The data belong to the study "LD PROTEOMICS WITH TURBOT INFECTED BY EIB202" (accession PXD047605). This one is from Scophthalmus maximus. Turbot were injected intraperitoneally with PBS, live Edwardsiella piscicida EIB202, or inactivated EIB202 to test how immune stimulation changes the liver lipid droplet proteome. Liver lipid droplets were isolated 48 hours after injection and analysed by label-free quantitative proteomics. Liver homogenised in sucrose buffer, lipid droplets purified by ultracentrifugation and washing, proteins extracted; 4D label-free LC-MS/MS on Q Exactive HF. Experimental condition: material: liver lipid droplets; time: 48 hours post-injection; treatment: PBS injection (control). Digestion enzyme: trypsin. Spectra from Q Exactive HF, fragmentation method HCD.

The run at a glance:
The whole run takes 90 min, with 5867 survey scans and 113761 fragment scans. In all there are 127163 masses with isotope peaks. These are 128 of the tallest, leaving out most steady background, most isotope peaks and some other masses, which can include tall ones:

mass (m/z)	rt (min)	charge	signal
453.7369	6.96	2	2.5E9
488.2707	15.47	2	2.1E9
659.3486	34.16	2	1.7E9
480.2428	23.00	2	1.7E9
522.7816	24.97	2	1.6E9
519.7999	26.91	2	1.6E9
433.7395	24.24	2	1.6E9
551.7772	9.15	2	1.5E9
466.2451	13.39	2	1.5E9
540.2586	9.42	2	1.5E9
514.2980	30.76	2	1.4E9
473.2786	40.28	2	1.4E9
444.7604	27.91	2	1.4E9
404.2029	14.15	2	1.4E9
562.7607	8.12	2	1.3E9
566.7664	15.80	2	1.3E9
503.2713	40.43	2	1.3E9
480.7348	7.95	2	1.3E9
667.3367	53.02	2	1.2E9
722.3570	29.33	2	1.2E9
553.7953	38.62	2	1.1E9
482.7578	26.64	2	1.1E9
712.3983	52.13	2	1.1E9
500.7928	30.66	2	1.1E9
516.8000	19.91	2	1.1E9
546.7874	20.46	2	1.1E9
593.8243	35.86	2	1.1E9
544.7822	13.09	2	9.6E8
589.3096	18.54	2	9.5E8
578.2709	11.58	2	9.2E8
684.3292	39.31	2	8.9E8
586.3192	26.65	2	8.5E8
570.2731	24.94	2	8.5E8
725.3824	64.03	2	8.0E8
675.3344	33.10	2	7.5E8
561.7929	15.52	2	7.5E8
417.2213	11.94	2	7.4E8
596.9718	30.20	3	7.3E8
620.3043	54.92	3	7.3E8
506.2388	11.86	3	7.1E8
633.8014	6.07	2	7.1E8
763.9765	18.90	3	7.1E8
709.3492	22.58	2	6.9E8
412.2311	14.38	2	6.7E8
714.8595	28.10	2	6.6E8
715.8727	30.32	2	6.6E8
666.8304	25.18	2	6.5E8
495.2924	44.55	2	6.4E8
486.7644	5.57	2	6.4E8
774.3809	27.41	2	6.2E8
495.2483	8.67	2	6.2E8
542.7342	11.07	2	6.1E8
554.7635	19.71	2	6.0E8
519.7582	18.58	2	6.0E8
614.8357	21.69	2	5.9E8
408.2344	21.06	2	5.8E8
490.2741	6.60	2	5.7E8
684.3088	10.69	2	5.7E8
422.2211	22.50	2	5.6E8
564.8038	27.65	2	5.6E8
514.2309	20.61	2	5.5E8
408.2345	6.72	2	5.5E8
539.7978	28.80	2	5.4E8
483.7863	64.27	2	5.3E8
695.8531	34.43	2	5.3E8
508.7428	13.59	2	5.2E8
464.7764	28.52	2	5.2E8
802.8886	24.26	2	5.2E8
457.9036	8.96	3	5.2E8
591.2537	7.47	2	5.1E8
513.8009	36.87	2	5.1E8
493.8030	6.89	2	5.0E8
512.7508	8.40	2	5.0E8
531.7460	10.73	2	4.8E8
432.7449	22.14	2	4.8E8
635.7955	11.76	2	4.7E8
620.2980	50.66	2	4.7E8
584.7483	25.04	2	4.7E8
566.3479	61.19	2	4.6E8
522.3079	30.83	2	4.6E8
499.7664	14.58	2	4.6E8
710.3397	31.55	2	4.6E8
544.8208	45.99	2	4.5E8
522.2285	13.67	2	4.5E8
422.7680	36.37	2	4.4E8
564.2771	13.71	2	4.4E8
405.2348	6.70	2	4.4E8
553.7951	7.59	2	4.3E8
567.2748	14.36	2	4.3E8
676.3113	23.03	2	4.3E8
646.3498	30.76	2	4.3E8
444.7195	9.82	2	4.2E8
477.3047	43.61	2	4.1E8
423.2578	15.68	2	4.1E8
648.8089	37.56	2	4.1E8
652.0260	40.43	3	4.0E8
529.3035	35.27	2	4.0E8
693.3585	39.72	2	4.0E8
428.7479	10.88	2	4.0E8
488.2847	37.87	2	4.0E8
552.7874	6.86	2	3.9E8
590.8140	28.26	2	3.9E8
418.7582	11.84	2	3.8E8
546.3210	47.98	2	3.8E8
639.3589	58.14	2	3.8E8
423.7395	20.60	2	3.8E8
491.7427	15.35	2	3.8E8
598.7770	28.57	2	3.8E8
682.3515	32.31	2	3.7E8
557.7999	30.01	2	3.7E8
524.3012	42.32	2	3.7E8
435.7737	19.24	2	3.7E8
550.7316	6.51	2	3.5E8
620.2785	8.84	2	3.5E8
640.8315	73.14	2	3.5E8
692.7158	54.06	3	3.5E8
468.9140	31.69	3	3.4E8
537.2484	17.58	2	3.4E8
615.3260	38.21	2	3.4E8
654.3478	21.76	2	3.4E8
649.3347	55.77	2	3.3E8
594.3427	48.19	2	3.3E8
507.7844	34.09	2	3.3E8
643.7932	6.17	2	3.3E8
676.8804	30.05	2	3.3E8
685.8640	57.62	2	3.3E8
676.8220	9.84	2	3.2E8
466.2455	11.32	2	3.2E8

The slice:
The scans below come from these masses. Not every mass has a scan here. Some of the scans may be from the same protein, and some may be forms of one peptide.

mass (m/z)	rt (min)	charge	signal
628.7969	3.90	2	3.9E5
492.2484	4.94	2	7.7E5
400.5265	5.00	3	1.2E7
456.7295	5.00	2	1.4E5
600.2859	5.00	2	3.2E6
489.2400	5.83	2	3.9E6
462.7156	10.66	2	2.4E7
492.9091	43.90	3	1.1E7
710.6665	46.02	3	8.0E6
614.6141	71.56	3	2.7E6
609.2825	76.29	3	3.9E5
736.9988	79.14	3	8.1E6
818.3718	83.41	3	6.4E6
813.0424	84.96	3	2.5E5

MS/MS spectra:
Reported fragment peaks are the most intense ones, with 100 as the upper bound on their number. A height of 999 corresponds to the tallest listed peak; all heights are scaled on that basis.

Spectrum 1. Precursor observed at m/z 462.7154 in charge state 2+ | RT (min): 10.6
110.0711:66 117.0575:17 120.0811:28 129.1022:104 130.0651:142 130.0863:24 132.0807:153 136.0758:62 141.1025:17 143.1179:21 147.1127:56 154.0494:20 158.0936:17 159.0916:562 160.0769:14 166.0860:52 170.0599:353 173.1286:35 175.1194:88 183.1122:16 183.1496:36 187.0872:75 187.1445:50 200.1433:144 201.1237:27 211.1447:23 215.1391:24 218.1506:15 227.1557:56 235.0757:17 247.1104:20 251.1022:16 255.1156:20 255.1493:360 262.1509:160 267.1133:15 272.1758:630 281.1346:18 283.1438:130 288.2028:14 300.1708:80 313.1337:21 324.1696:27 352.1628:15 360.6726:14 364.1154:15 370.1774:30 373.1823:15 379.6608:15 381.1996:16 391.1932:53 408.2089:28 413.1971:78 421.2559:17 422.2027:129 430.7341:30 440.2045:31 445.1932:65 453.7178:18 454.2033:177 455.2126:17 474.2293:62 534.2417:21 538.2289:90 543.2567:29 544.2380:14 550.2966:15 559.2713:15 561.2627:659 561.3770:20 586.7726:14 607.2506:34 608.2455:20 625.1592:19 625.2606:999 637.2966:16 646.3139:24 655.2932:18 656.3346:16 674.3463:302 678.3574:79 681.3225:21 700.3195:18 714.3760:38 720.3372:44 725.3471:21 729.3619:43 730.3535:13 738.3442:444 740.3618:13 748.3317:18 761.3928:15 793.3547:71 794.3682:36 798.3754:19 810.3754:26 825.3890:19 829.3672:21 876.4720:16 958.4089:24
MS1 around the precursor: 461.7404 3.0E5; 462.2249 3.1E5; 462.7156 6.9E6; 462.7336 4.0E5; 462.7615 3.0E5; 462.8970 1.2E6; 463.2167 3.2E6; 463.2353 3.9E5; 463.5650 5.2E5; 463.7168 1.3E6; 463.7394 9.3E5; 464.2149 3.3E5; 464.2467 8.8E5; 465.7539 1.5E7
Assigned peaks:
158.0936	y1-17
159.0916	imm W
173.1286	internal LS-28
175.1194	y1
183.1122	internal LS-18
201.1237	internal LS
235.0757	internal SM(ox)
262.1509	y2
272.1758	a2
281.1346	y5-64^2+
300.1708	b2
313.1337	y5^2+
360.6726	y6-18^2+
364.1154	internal SM(ox)E
373.1823	y3-18
391.1932	y3
454.2033	precursor-17^2+
474.2293	y4-64
534.2417	b4
538.2289	y4
561.2627	y5-64
607.2506	y5-18
625.2606	y5
674.3463	y6-64
720.3372	y6-18
738.3442	y6
Peptide candidates:
1. WLSM(ox)ESR: 0.99

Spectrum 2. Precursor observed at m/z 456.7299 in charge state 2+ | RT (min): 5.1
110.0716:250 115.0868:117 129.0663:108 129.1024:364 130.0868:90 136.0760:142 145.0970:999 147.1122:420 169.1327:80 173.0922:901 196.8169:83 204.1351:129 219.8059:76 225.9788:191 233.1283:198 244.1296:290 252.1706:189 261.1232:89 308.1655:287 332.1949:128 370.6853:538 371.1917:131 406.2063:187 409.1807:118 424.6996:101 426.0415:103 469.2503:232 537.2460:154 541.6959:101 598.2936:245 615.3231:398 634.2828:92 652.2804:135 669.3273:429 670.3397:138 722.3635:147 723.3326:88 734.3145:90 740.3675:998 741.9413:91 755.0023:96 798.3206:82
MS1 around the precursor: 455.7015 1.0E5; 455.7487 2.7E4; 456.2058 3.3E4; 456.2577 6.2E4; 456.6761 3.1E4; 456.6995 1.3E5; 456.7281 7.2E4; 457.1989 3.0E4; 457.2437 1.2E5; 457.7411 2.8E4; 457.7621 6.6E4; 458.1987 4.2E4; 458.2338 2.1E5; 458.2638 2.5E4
Assigned peaks:
110.0716	imm H
129.1024	y1-18
130.0868	y1-17
145.0970	a2
147.1122	y1
173.0922	b2
204.1351	y2
244.1296	b3
332.1949	y3
370.6853	y7^2+
406.2063	y8^2+
409.1807	internal AAEH
469.2503	y4
598.2936	y5
669.3273	y6
722.3635	y7-18
723.3326	y7-17
740.3675	y7
Peptide candidates:
1. TAAAEHQGK: 0.99

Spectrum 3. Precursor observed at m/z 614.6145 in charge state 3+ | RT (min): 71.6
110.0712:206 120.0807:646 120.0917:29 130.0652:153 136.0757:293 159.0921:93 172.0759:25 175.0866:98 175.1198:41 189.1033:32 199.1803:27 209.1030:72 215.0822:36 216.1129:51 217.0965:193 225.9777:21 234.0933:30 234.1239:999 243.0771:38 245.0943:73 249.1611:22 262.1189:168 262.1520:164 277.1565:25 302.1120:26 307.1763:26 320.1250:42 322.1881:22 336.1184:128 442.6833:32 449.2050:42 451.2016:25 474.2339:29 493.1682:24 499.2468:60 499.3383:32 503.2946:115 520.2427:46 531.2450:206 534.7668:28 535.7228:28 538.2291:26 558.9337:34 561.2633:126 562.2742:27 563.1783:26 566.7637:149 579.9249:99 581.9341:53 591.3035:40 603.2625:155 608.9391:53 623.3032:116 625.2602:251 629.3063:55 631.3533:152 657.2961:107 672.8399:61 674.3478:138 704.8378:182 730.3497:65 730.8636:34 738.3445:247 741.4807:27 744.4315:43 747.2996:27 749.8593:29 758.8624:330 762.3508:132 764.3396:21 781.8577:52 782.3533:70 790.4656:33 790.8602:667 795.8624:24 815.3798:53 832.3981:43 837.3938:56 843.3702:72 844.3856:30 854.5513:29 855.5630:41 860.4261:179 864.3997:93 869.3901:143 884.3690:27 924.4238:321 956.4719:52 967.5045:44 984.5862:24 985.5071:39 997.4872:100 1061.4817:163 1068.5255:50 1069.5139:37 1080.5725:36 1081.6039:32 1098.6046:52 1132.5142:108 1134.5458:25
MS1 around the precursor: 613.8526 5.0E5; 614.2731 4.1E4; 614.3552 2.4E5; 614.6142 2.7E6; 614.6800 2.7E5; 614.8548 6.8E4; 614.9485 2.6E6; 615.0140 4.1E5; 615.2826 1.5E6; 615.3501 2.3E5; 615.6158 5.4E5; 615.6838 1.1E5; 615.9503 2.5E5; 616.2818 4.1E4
Against scan 1, the neutral mass is about 917.41 Da heavier. The peaks in common include that scan's y1, y2, y4, y5 and y6.
Assigned peaks:
110.0712	imm H
120.0807	imm F
136.0757	imm Y
159.0921	imm W
175.1198	y1
209.1030	internal AH
234.1239	a2
245.0943	b2-17
249.1611	internal YL-28
262.1189	b2
262.1520	y2
277.1565	internal YL
302.1120	b3-17
320.1250	internal FGD
322.1881	internal LAH
336.1184	internal GDY
449.2050	internal GDYL
474.2339	y4-64
499.2468	y8-64^2+
531.2450	y8^2+
534.7668	y9-64^2+
538.2291	y4
561.2633	y5-64
566.7637	y9^2+
591.3035	y10-64^2+
608.9391	precursor-17^3+
623.3032	y10^2+
625.2602	y5
672.8399	y11-64^2+
674.3478	y6-64
704.8378	y11^2+
730.3497	y12-64^2+
738.3445	y6
762.3508	y12^2+
781.8577	y13-18^2+
782.3533	y13-17^2+
832.3981	y14-64^2+
860.4261	y7-64
864.3997	y14^2+
924.4238	y7
997.4872	y8-64
1061.4817	y8
1068.5255	y9-64
1132.5142	y9
Peptide candidates:
1. NFGDYLAHWLSM(ox)ESR: 0.99

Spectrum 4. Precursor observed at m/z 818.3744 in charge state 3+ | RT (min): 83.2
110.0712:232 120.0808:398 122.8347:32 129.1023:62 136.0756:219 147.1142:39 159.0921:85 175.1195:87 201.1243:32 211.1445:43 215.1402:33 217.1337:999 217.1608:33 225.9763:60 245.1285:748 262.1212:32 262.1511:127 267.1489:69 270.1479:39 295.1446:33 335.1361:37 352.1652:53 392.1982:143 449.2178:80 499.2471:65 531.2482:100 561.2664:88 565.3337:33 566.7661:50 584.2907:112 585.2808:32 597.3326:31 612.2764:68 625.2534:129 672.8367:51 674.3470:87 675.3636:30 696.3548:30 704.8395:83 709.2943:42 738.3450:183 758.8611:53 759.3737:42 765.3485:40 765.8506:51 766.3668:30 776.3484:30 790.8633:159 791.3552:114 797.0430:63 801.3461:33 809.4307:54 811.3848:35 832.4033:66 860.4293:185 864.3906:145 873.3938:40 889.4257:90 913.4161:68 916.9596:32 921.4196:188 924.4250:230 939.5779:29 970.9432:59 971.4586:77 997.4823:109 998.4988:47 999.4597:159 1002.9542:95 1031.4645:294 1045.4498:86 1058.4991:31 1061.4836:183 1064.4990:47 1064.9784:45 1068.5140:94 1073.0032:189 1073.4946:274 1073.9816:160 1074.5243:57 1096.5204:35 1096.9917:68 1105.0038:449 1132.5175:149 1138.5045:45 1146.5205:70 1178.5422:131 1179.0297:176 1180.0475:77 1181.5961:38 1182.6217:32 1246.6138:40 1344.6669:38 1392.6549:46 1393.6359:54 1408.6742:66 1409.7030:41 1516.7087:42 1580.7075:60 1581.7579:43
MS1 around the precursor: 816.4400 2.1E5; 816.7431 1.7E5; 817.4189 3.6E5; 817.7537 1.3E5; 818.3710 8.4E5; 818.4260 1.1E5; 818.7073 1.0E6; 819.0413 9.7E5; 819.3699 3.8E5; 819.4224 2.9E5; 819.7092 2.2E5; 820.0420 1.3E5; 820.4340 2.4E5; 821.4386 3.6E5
Against scan 3, the neutral mass is about 611.28 Da heavier. The peaks in common include scan 3's y6, y7, y8, y8^2+, y9, y9^2+, y11^2+ and y14^2+. Moved by the same mass: scan 3's b2 to 873.3938 (b7 here).
Assigned peaks:
110.0712	imm H
120.0808	imm F
136.0756	imm Y
159.0921	imm W
175.1195	y1
201.1243	internal LS
217.1337	a2
245.1285	b2
262.1212	internal NF
262.1511	y2
267.1489	internal FF-28
295.1446	internal FF
335.1361	internal GYN
352.1652	internal FFG
392.1982	b3
449.2178	b4
499.2471	y8-64^2+
531.2482	y8^2+
561.2664	y5-64
566.7661	y9^2+
584.2907	a5
612.2764	b5
625.2534	y5
672.8367	y11-64^2+
674.3470	y6-64
704.8395	y11^2+
709.2943	b6-17
738.3450	y6
758.8611	y13-64^2+
765.3485	b13^2+
765.8506	b13^2+ isotope
790.8633	y13^2+
797.0430	precursor-64^3+
832.4033	y14-64^2+
860.4293	y7-64
864.3906	y14^2+
873.3938	b7
889.4257	y15-64^2+
921.4196	y15^2+
924.4250	y7
997.4823	y8-64
999.4597	y17-64^2+
1002.9542	y16^2+
1031.4645	y17^2+
1045.4498	b9
1061.4836	y8
1073.0032	y18-64^2+
1105.0038	y18^2+
1132.5175	y9
1178.5422	y19^2+
1344.6669	y11-64
1408.6742	y11
1580.7075	y13
Peptide candidates:
1. PFFGYNFGDYLAHWLSM(ox)ESR: 0.99

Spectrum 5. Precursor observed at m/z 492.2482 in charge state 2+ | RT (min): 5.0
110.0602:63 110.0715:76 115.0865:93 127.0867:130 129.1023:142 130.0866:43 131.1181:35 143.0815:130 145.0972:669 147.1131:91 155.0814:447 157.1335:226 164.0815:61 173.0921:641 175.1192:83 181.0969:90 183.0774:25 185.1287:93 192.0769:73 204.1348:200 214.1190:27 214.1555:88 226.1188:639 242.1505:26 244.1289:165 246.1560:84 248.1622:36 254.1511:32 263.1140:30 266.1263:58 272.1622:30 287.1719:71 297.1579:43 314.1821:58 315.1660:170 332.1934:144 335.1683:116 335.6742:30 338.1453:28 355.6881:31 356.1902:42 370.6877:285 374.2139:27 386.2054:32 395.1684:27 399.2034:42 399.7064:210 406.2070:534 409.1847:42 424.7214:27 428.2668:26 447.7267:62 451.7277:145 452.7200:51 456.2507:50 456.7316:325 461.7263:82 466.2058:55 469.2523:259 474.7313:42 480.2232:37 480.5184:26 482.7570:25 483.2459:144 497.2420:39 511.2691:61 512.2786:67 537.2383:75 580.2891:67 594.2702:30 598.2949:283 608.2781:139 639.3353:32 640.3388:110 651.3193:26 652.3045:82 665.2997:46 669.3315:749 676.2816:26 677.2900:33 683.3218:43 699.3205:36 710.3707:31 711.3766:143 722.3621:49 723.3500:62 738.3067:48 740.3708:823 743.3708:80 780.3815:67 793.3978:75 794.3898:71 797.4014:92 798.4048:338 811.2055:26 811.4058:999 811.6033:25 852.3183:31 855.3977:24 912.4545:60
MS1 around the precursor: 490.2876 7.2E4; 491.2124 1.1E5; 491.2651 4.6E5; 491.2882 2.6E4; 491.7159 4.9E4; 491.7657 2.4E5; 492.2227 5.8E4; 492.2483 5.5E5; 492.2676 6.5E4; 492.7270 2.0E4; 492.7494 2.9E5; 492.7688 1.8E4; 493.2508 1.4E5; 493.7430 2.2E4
Compared with scan 2, this peptide measures about 71.04 Da heavier. The peaks in common include scan 2's y2, y3, y4, y5, y6, y7, y7^2+ and y8^2+. Shifted by that mass: scan 2's b2 to 244.1289 (b3 here), b3 to 315.1660 (b4 here).
Assigned peaks:
110.0715	imm H
115.0865	internal AA-28
129.1023	y1-18
130.0866	y1-17
143.0815	internal AA
145.0972	a2
147.1131	y1
155.0814	b2-18
173.0921	b2
204.1348	y2
214.1190	internal AAA
226.1188	b3-18
244.1289	b3
266.1263	internal HQ
287.1719	a4
297.1579	b4-18
314.1821	y3-18
315.1660	b4
332.1934	y3
335.1683	y6^2+
338.1453	internal AEH
370.6877	y7^2+
386.2054	b5
395.1684	internal EHQ
406.2070	y8^2+
409.1847	internal AAEH
447.7267	y9-18^2+
456.7316	y9^2+
466.2058	internal AEHQ
469.2523	y4
483.2459	precursor-18^2+
580.2891	y5-18
598.2949	y5
651.3193	y6-18
652.3045	b7
669.3315	y6
722.3621	y7-18
740.3708	y7
793.3978	y8-18
811.4058	y8
912.4545	y9
Peptide candidates:
1. ATAAAEHQGK: 0.99

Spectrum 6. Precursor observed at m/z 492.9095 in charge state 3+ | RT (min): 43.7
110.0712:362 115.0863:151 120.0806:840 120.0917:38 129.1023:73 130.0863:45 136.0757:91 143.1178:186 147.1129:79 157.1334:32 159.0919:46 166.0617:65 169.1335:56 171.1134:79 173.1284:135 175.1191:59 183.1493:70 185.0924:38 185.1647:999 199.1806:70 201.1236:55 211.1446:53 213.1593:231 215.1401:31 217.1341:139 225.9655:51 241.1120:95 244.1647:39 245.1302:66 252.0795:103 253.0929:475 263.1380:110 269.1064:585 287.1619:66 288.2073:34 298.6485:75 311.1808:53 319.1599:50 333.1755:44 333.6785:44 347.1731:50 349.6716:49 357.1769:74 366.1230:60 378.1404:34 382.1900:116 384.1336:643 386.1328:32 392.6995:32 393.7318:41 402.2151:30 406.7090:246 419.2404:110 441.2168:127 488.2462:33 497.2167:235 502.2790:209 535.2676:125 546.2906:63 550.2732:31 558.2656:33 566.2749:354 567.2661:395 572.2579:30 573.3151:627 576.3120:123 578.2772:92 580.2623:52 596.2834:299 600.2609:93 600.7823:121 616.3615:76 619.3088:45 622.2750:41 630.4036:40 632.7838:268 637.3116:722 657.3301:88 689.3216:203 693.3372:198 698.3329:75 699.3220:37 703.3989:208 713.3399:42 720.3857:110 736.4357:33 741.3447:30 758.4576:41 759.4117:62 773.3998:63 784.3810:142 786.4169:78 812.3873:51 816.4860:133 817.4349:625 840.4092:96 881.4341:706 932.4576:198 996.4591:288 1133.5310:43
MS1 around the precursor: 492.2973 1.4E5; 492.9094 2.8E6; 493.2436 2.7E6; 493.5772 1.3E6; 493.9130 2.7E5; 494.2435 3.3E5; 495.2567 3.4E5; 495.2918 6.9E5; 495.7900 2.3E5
Assigned peaks:
110.0712	imm H
120.0806	imm F
185.1647	a2
213.1593	b2
241.1120	internal MH-28
245.1302	y2-18
253.0929	internal HD
263.1380	y2
269.1064	internal MH
287.1619	y5-64^2+
298.6485	b5^2+
319.1599	y5^2+
347.1731	b6^2+
382.1900	internal IMH
384.1336	internal MHD
392.6995	y6^2+
402.2151	y3-17
419.2404	y3
441.2168	y7^2+
497.2167	internal IMHD
502.2790	y4-64
535.2676	y9-64^2+
558.2656	y9-18^2+
566.2749	y4
567.2661	y9^2+
573.3151	y5-64
578.2772	b5-18
596.2834	b5
600.7823	y10-64^2+
632.7838	y10^2+
637.3116	y5
657.3301	y11-64^2+
689.3216	y11^2+
693.3372	b6
720.3857	y6-64
784.3810	y6
817.4349	y7-64
840.4092	b7
881.4341	y7
932.4576	y8-64
996.4591	y8
1133.5310	y9
Peptide candidates:
1. VIMHDPFAM(ox)RPF: 0.99

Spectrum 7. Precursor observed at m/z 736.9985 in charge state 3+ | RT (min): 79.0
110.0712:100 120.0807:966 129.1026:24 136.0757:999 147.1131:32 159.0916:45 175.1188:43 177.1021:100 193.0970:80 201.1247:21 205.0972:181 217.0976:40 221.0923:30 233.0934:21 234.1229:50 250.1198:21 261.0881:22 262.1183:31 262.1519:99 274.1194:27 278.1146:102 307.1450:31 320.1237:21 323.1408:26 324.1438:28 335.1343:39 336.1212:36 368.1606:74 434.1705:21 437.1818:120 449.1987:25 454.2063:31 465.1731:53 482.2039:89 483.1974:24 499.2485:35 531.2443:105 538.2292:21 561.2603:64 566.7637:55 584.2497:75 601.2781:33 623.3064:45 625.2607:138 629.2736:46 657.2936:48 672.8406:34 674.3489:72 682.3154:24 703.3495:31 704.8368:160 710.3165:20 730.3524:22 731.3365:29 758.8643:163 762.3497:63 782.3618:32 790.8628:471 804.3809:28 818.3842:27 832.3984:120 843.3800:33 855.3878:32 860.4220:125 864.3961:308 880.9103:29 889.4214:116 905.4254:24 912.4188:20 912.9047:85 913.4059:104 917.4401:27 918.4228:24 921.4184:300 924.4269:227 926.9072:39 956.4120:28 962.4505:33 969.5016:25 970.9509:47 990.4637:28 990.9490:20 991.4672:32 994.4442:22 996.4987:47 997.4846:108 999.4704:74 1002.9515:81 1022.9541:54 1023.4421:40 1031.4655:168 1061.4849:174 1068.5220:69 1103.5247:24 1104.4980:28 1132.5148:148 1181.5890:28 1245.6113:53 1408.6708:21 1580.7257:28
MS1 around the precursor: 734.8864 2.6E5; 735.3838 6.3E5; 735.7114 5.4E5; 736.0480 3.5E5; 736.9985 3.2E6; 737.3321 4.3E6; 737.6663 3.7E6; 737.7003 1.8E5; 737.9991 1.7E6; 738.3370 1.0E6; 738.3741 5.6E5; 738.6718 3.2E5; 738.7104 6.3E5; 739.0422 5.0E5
Compared with scan 4, this peptide measures about 244.13 Da lighter. The peaks in common include that scan's y11, y11^2+, y13, y13^2+, y14^2+, y15^2+, y16^2+ and y17^2+. Moved by the same mass: that scan's b7 to 629.2736 (b5 here).
Assigned peaks:
110.0712	imm H
120.0807	imm F
136.0757	imm Y
159.0916	imm W
175.1188	y1
177.1021	a2
193.0970	internal GY-28
201.1247	internal LS
205.0972	b2
221.0923	internal GY
234.1229	internal NF-28
250.1198	internal YN-28
262.1183	internal NF
262.1519	y2
278.1146	internal YN
320.1237	internal FGD
324.1438	internal HW
335.1343	internal GYN
336.1212	internal GDY
368.1606	b3
434.1705	internal NFGD
454.2063	y7-17^2+
465.1731	b4-17
482.2039	b4
499.2485	y8-64^2+
531.2443	y8^2+
538.2292	y4
561.2603	y5-64
566.7637	y9^2+
601.2781	a5
623.3064	y10^2+
625.2607	y5
629.2736	b5
672.8406	y11-64^2+
674.3489	y6-64
704.8368	y11^2+
730.3524	y12-64^2+
758.8643	y13-64^2+
762.3497	y12^2+
790.8628	y13^2+
832.3984	y14-64^2+
855.3878	y14-18^2+
860.4220	y7-64
864.3961	y14^2+
889.4214	y15-64^2+
912.4188	y15-18^2+
912.9047	y15-17^2+
913.4059	y15-17^2+ isotope
921.4184	y15^2+
924.4269	y7
970.9509	y16-64^2+
994.4442	y16-17^2+
997.4846	y8-64
1002.9515	y16^2+
1022.9541	y17-17^2+
1031.4655	y17^2+
1061.4849	y8
1068.5220	y9-64
1132.5148	y9
1245.6113	y10
1408.6708	y11
1580.7257	y13
Peptide candidates:
1. FGYNFGDYLAHWLSM(ox)ESR: 0.99

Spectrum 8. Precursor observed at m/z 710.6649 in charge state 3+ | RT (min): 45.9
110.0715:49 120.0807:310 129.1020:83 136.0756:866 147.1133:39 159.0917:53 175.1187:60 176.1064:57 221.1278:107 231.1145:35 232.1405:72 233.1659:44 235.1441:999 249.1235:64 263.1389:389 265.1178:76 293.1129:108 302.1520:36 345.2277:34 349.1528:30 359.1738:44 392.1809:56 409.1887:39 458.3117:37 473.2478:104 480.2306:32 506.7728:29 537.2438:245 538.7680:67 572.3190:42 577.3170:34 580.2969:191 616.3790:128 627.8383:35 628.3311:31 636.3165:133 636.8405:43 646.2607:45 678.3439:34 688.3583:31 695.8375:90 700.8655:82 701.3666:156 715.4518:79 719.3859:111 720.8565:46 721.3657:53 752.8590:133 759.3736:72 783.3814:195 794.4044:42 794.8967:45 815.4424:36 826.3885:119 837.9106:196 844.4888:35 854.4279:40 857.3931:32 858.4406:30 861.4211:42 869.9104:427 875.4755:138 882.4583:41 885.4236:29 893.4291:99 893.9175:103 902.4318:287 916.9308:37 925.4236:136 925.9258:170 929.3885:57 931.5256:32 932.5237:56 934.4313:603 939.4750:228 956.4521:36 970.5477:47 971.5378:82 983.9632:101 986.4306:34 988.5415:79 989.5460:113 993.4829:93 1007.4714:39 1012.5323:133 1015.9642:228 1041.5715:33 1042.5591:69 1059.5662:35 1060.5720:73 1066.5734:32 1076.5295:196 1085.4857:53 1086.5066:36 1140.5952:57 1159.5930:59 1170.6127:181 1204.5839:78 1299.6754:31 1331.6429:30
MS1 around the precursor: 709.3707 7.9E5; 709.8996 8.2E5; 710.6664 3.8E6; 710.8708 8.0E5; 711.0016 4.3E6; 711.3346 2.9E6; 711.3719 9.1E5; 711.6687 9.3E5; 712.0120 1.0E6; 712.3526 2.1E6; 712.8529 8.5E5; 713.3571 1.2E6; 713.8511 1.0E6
Assigned peaks:
110.0715	imm H
120.0807	imm F
136.0756	imm Y
159.0917	imm W
175.1187	y1
235.1441	a2
263.1389	b2
265.1178	internal YE-28
293.1129	internal YE
349.1528	internal SFN
392.1809	b3
409.1887	y3
473.2478	y5-64
506.7728	y10-64^2+
537.2438	y5
538.7680	y10^2+
572.3190	y6-64
636.3165	y6
695.8375	y12^2+
719.3859	y7-64
720.8565	y13-64^2+
752.8590	y13^2+
783.3814	y7
826.3885	y14^2+
837.9106	y15-64^2+
869.9104	y15^2+
875.4755	y9-64
882.4583	y8
902.4318	y16-64^2+
925.4236	y16-18^2+
925.9258	y16-17^2+
934.4313	y16^2+
939.4750	y9
983.9632	y17-64^2+
1012.5323	y10-64
1015.9642	y17^2+
1076.5295	y10
1140.5952	y11-64
1204.5839	y11
Peptide candidates:
1. VYESFNWQHGVFVGASM(ox)R: 0.99

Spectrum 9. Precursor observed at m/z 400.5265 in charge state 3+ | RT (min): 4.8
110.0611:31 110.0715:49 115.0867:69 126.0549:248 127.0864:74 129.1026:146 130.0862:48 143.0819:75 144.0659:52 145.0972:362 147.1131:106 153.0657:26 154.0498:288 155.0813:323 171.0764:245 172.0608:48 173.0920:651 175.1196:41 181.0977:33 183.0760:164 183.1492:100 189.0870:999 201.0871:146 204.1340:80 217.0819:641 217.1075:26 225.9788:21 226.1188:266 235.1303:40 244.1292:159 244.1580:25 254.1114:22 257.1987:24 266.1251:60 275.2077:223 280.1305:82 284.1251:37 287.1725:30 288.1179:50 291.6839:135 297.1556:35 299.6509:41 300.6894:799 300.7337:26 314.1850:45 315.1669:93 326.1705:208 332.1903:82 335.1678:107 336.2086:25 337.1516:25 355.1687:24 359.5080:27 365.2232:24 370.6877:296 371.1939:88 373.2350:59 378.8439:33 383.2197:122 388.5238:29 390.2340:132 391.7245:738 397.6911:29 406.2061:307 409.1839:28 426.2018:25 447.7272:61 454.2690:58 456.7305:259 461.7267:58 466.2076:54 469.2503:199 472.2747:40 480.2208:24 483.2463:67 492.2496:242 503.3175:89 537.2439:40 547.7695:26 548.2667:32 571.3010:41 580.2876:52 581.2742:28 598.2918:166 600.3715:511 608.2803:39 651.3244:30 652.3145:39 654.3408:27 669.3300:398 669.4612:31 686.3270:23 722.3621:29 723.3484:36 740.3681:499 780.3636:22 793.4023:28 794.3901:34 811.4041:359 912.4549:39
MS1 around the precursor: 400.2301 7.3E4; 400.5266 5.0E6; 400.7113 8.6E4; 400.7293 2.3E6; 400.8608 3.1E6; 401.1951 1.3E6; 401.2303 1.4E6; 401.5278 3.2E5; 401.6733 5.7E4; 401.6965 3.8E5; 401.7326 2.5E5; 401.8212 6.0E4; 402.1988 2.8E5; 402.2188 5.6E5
Against scan 5, this peptide measures about 216.08 Da heavier. Shared peaks include that scan's y6, y6^2+, y7, y7^2+, y8, y8^2+, y9 and y9^2+.
Assigned peaks:
110.0715	imm H
115.0867	internal AA-28
129.1026	y1-18
130.0862	y1-17
143.0819	internal AA
145.0972	internal AT-28
147.1131	y1
155.0813	internal AT-18
173.0920	internal AT
189.0870	a2
204.1340	y2
217.0819	b2
226.1188	internal ATA-18
235.1303	y4^2+
244.1292	internal ATA
266.1251	internal HQ
288.1179	b3
299.6509	y5^2+
315.1669	y3-17
332.1903	y3
335.1678	y6^2+
370.6877	y7^2+
397.6911	y8-17^2+
406.2061	y8^2+
409.1839	internal AAEH
447.7272	y9-18^2+
456.7305	y9^2+
466.2076	internal AEHQ
469.2503	y4
483.2463	y10-18^2+
492.2496	y10^2+
547.7695	y11-18^2+
548.2667	y11-18^2+ isotope
580.2876	y5-18
581.2742	y5-17
598.2918	y5
651.3244	y6-18
669.3300	y6
722.3621	y7-18
723.3484	y7-17
740.3681	y7
793.4023	y8-18
811.4041	y8
912.4549	y9
Peptide candidates:
1. SEATAAAEHQGK: 0.99
Apparently also in the isolation window: EAPIDKK, 2+, precursor 400.73. Ions: b2 201.0871, y2 275.2077, y3 390.2340, y4 503.3175, y5 600.3715, b6 654.3408

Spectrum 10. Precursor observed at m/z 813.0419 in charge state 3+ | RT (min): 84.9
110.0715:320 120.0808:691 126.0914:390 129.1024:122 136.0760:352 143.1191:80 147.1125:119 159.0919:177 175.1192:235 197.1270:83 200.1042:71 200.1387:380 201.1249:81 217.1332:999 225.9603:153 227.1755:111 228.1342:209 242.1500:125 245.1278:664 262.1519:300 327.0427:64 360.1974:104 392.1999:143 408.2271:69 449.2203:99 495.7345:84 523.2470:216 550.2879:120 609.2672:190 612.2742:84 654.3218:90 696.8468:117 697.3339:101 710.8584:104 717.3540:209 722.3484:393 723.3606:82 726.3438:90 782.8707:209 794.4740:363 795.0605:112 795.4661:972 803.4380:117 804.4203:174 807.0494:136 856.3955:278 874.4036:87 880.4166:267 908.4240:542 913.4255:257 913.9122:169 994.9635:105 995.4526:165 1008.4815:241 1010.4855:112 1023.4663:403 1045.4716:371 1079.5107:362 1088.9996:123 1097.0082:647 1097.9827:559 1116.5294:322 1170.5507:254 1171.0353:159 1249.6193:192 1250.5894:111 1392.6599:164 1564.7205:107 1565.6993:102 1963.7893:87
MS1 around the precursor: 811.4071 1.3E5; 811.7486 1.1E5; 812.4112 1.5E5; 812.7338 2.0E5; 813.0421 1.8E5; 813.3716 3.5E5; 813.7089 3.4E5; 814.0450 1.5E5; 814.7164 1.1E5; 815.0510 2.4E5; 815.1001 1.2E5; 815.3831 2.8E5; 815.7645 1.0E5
Compared with scan 4, the neutral mass is about 16.00 Da lighter. Shared peaks include scan 4's b2, b3, b4, b5, y1 and y2. Shifted by that mass, divided by the ion's charge: scan 4's y5 to 609.2672, y6 to 722.3484, y7 to 908.4240, y8 to 1045.4716, y8^2+ to 523.2470.
Assigned peaks:
110.0715	imm H
120.0808	imm F
136.0760	imm Y
159.0919	imm W
175.1192	y1
201.1249	internal LS
217.1332	a2
245.1278	b2
262.1519	y2
392.1999	b3
449.2203	b4
523.2470	y8^2+
609.2672	y5
612.2742	b5
696.8468	y11^2+
722.3484	y6
782.8707	y13^2+
807.0494	precursor-18^3+
856.3955	y14^2+
908.4240	y7
913.4255	y15^2+
994.9635	y16^2+
1023.4663	y17^2+
1045.4716	y8
1097.0082	y18^2+
1116.5294	y9
1170.5507	y19^2+
1392.6599	y11
1564.7205	y13
Peptide candidates:
1. PFFGYNFGDYLAHWLSMESR: 0.99

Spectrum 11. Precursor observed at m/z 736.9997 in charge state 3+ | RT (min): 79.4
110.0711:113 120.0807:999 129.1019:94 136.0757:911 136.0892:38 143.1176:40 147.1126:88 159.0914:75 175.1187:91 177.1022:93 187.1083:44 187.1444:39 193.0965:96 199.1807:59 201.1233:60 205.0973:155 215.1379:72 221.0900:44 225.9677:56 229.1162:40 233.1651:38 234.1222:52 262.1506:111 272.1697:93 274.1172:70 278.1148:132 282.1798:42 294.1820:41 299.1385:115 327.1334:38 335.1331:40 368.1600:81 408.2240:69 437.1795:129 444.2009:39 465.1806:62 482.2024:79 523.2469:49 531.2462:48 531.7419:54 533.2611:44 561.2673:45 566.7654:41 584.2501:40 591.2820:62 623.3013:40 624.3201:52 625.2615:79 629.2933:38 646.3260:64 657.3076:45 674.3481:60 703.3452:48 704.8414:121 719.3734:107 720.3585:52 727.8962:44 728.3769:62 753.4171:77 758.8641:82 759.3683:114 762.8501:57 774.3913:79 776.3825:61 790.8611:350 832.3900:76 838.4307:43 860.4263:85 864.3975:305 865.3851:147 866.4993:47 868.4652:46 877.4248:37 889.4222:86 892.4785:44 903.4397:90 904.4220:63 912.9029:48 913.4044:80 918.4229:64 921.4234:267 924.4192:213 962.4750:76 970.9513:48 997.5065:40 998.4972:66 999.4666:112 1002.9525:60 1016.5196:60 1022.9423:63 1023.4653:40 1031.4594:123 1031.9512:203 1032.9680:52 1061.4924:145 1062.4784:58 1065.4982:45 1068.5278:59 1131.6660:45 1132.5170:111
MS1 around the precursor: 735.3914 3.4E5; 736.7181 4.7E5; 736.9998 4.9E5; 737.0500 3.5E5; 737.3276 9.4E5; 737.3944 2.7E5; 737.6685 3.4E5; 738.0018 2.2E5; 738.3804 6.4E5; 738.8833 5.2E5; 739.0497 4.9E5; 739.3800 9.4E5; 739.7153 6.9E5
The same precursor as scan 7 and at about the same time. Shared peaks include scan 7's y9^2+, y10^2+, y11^2+, y13^2+, y14^2+, y15^2+, y16^2+ and y17^2+.
Assigned peaks:
110.0711	imm H
120.0807	imm F
136.0757	imm Y
159.0914	imm W
175.1187	y1
177.1022	a2
193.0965	internal GY-28
201.1233	internal LS
205.0973	b2
221.0900	internal GY
262.1506	y2
278.1148	internal YN
335.1331	internal GYN
368.1600	b3
465.1806	b4-17
482.2024	b4
531.2462	y8^2+
566.7654	y9^2+
623.3013	y10^2+
625.2615	y5
674.3481	y6-64
704.8414	y11^2+
758.8641	y13-64^2+
759.3683	y13-64^2+ isotope
790.8611	y13^2+
860.4263	y7-64
864.3975	y14^2+
889.4222	y15-64^2+
912.9029	y15-17^2+
913.4044	y15-17^2+ isotope
921.4234	y15^2+
924.4192	y7
970.9513	y16-64^2+
999.4666	y17-64^2+
1002.9525	y16^2+
1022.9423	y17-17^2+
1031.4594	y17^2+
1061.4924	y8
1068.5278	y9-64
1132.5170	y9
Peptide candidates:
1. FGYNFGDYLAHWLSM(ox)ESR: 0.99

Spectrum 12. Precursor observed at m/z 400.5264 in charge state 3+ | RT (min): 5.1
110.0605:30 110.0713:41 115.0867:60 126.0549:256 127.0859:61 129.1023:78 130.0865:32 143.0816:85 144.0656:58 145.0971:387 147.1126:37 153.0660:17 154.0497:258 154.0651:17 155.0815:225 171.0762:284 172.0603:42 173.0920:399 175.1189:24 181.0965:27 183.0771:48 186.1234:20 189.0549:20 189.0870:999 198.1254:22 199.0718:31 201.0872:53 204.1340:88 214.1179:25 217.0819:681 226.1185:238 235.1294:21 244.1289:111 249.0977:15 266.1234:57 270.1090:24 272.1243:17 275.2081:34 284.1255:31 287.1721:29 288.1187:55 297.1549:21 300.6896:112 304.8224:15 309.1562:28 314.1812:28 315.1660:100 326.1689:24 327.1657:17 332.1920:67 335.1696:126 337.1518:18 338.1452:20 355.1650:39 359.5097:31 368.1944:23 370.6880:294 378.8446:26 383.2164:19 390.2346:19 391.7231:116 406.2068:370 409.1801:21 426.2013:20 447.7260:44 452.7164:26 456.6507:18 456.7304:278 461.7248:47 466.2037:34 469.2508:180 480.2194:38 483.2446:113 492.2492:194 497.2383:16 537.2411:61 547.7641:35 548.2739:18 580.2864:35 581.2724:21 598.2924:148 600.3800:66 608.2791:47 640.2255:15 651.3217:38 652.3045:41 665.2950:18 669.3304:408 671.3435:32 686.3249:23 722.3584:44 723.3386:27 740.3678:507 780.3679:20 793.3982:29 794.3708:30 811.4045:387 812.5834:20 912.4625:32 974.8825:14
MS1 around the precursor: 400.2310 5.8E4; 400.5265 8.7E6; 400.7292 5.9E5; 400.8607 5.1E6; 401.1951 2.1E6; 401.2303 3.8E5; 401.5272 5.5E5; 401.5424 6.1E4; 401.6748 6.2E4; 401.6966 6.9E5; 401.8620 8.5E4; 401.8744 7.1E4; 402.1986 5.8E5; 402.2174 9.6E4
Same precursor as scan 9 and at about the same time. The peaks in common include scan 9's y6, y6^2+, y7, y7^2+, y8, y8^2+, y9^2+ and y10^2+.
Assigned peaks:
110.0713	imm H
115.0867	internal AA-28
129.1023	y1-18
130.0865	y1-17
143.0816	internal AA
145.0971	internal AT-28
147.1126	y1
155.0815	internal AT-18
173.0920	internal AT
183.0771	internal EA-18
186.1234	y2-18
189.0870	a2
199.0718	b2-18
201.0872	internal EA
204.1340	y2
214.1179	internal AAA
217.0819	b2
226.1185	internal ATA-18
235.1294	y4^2+
244.1289	internal ATA
266.1234	internal HQ
270.1090	b3-18
272.1243	internal AAE
288.1187	b3
304.8224	y9^3+
314.1812	y3-18
315.1660	y3-17
332.1920	y3
335.1696	y6^2+
338.1452	internal AEH
370.6880	y7^2+
406.2068	y8^2+
409.1801	internal AAEH
447.7260	y9-18^2+
456.7304	y9^2+
466.2037	internal AEHQ
469.2508	y4
483.2446	y10-18^2+
492.2492	y10^2+
547.7641	y11-18^2+
580.2864	y5-18
581.2724	y5-17
598.2924	y5
651.3217	y6-18
652.3045	y6-17
669.3304	y6
722.3584	y7-18
723.3386	y7-17
740.3678	y7
793.3982	y8-18
794.3708	y8-17
811.4045	y8
Peptide candidates:
1. SEATAAAEHQGK: 0.99

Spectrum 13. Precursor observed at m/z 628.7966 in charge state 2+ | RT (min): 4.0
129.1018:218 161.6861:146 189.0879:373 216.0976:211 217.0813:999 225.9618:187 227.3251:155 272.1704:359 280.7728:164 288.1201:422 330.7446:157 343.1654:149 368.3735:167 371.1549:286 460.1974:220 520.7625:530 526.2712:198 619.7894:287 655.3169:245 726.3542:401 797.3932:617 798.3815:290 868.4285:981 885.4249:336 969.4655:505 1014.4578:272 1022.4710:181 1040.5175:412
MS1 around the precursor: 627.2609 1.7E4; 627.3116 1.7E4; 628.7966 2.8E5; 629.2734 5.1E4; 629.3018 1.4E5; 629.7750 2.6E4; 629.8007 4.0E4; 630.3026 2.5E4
Compared with scan 9, the neutral mass is about 57.02 Da heavier. Recurring here: that scan's b2 and b3. Shifted by that mass: that scan's y4 to 526.2712, y5 to 655.3169, y6 to 726.3542, y7 to 797.3932, y8 to 868.4285.
Assigned peaks:
129.1018	y1-18
189.0879	a2
217.0813	b2
288.1201	b3
371.1549	b4-18
460.1974	b5
520.7625	y10^2+
526.2712	y4
619.7894	precursor-18^2+
655.3169	y5
726.3542	y6
797.3932	y7
868.4285	y8
969.4655	y9
1040.5175	y10
Peptide candidates:
1. SEATAAAEH(cam)QGK: 0.70
2. anything else: 0.30

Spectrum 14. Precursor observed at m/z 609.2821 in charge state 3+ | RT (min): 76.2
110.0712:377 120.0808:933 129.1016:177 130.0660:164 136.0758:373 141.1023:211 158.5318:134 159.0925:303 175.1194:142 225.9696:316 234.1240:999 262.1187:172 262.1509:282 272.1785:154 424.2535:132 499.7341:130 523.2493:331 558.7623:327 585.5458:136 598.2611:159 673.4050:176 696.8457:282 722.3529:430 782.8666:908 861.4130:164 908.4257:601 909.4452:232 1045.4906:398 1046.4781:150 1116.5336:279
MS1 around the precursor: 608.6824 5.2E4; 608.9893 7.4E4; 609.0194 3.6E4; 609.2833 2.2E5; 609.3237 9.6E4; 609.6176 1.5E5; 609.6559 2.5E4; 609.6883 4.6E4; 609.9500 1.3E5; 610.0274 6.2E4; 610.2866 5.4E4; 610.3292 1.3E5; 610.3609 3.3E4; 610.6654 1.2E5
Against scan 3, the neutral mass is about 16.00 Da lighter. Recurring here: that scan's b2, y1 and y2. Shifted by that mass, divided by the ion's charge: that scan's y6 to 722.3529, y7 to 908.4257, y8 to 1045.4906, y8^2+ to 523.2493, y9 to 1116.5336.
Assigned peaks:
110.0712	imm H
120.0808	imm F
136.0758	imm Y
159.0925	imm W
175.1194	y1
234.1240	a2
262.1187	b2
262.1509	y2
523.2493	y8^2+
558.7623	y9^2+
696.8457	y11^2+
722.3529	y6
782.8666	y13^2+
908.4257	y7
1045.4906	y8
1116.5336	y9
Peptide candidates:
1. NFGDYLAHWLSMESR: 0.99

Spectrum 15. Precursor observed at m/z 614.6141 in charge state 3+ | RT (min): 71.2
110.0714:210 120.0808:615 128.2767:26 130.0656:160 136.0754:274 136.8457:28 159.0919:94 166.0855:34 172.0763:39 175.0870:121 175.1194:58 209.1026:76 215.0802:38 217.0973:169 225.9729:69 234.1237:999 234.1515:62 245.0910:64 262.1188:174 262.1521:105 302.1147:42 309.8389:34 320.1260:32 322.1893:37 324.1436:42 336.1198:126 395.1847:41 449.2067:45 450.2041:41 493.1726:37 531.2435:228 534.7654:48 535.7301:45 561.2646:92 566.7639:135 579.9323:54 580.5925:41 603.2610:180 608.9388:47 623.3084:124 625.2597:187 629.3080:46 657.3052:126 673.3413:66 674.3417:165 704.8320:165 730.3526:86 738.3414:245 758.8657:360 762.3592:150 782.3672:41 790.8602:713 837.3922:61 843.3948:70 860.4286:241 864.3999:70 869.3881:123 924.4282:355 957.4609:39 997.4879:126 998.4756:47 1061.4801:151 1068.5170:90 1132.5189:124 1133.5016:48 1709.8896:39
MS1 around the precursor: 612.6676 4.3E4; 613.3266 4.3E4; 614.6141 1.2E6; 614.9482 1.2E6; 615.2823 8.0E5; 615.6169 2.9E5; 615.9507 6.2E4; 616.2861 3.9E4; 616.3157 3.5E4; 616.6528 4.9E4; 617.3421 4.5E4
Same precursor as scan 3 and at about the same time. Recurring here: that scan's y8, y8^2+, y9, y9^2+, y10^2+, y11^2+, y12^2+ and y14^2+.
Assigned peaks:
110.0714	imm H
120.0808	imm F
136.0754	imm Y
159.0919	imm W
175.1194	y1
209.1026	internal AH
234.1237	a2
245.0910	b2-17
262.1188	b2
262.1521	y2
302.1147	b3-17
320.1260	internal FGD
322.1893	internal LAH
324.1436	internal HW
336.1198	internal GDY
395.1847	internal AHW
449.2067	internal GDYL
531.2435	y8^2+
534.7654	y9-64^2+
561.2646	y5-64
566.7639	y9^2+
608.9388	precursor-17^3+
623.3084	y10^2+
625.2597	y5
704.8320	y11^2+
730.3526	y12-64^2+
738.3414	y6
762.3592	y12^2+
790.8602	b13^2+
860.4286	y7-64
864.3999	y14^2+
924.4282	y7
997.4879	y8-64
1061.4801	y8
1068.5170	y9-64
1132.5189	y9
Peptide candidates:
1. NFGDYLAHWLSM(ox)ESR: 0.99

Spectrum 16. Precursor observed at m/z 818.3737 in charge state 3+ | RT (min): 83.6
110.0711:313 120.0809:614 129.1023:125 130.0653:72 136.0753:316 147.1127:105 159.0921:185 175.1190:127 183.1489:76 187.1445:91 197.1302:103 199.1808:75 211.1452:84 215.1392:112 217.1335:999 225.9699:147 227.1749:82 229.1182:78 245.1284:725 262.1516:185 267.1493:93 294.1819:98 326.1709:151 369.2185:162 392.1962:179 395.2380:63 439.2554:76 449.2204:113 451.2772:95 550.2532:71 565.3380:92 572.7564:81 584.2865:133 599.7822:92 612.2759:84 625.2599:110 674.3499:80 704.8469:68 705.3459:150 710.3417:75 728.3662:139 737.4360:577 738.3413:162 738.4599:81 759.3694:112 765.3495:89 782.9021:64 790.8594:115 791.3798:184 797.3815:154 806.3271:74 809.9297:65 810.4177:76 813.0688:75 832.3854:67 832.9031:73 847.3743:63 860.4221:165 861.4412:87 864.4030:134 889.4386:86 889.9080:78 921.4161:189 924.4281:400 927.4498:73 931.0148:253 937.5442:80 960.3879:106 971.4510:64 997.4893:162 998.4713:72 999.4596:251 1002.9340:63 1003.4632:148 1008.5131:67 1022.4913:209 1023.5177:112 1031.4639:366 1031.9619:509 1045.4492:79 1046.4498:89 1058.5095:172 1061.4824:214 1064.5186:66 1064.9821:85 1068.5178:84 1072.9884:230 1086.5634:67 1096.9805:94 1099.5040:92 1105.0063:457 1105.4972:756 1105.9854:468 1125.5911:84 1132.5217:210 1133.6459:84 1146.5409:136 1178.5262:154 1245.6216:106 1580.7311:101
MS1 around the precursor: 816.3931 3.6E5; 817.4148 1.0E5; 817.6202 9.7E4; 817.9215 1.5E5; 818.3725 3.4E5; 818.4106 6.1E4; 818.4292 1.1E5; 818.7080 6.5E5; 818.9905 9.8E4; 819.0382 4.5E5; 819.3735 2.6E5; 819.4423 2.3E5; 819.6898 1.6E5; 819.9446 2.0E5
Same precursor as scan 4 and at about the same time. The peaks in common include scan 4's y13, y13^2+, y14^2+, y15^2+, y16^2+, y17^2+, y18^2+ and y19^2+.
Assigned peaks:
110.0711	imm H
120.0809	imm F
136.0753	imm Y
159.0921	imm W
175.1190	y1
217.1335	a2
245.1284	b2
262.1516	y2
392.1962	b3
449.2204	b4
584.2865	a5
612.2759	b5
625.2599	y5
674.3499	y6-64
704.8469	y11^2+
738.3413	y6
765.3495	b13^2+
790.8594	y13^2+
860.4221	y7-64
864.4030	y14^2+
921.4161	y15^2+
924.4281	y7
997.4893	y8-64
999.4596	y17-64^2+
1002.9340	y16^2+
1031.4639	y17^2+
1031.9619	b17^2+
1045.4492	b9
1046.4498	b9 isotope
1061.4824	y8
1068.5178	y9-64
1072.9884	y18-64^2+
1105.0063	y18^2+
1132.5217	y9
1178.5262	y19^2+
1245.6216	y10
1580.7311	y13
Peptide candidates:
1. PFFGYNFGDYLAHWLSM(ox)ESR: 0.99

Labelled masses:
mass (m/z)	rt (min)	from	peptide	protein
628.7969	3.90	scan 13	SEATAAAEH(cam)QGK (uncertain)	phosphoenolpyruvate carboxykinase (GTP) (T1RKJ4), if the peptide is right
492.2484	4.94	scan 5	ATAAAEHQGK	phosphoenolpyruvate carboxykinase (GTP) (T1RKJ4)
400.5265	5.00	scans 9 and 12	SEATAAAEHQGK	phosphoenolpyruvate carboxykinase (GTP) (T1RKJ4)
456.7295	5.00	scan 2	TAAAEHQGK	phosphoenolpyruvate carboxykinase (GTP) (T1RKJ4)
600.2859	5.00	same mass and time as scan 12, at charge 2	SEATAAAEHQGK	phosphoenolpyruvate carboxykinase (GTP) (T1RKJ4)
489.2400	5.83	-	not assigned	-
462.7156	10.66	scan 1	WLSM(ox)ESR	phosphoenolpyruvate carboxykinase (GTP) (T1RKJ4)
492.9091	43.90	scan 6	VIMHDPFAM(ox)RPF	phosphoenolpyruvate carboxykinase (GTP) (T1RKJ4)
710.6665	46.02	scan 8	VYESFNWQHGVFVGASM(ox)R	phosphoenolpyruvate carboxykinase (GTP) (T1RKJ4)
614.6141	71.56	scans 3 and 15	NFGDYLAHWLSM(ox)ESR	phosphoenolpyruvate carboxykinase (GTP) (T1RKJ4)
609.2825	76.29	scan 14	NFGDYLAHWLSMESR	phosphoenolpyruvate carboxykinase (GTP) (T1RKJ4)
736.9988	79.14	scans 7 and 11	FGYNFGDYLAHWLSM(ox)ESR	phosphoenolpyruvate carboxykinase (GTP) (T1RKJ4)
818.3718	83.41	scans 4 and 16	PFFGYNFGDYLAHWLSM(ox)ESR	phosphoenolpyruvate carboxykinase (GTP) (T1RKJ4)
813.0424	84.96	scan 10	PFFGYNFGDYLAHWLSMESR	phosphoenolpyruvate carboxykinase (GTP) (T1RKJ4)

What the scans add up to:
- Scans 1, 2, 3, 4, 5, 6, 7, 8, 9, 10, 11, 12, 14, 15 and 16: 9 peptides of phosphoenolpyruvate carboxykinase (GTP) (T1RKJ4). These scans cover residues 452-511 of its 635 residues. Scan 13 may belong here too.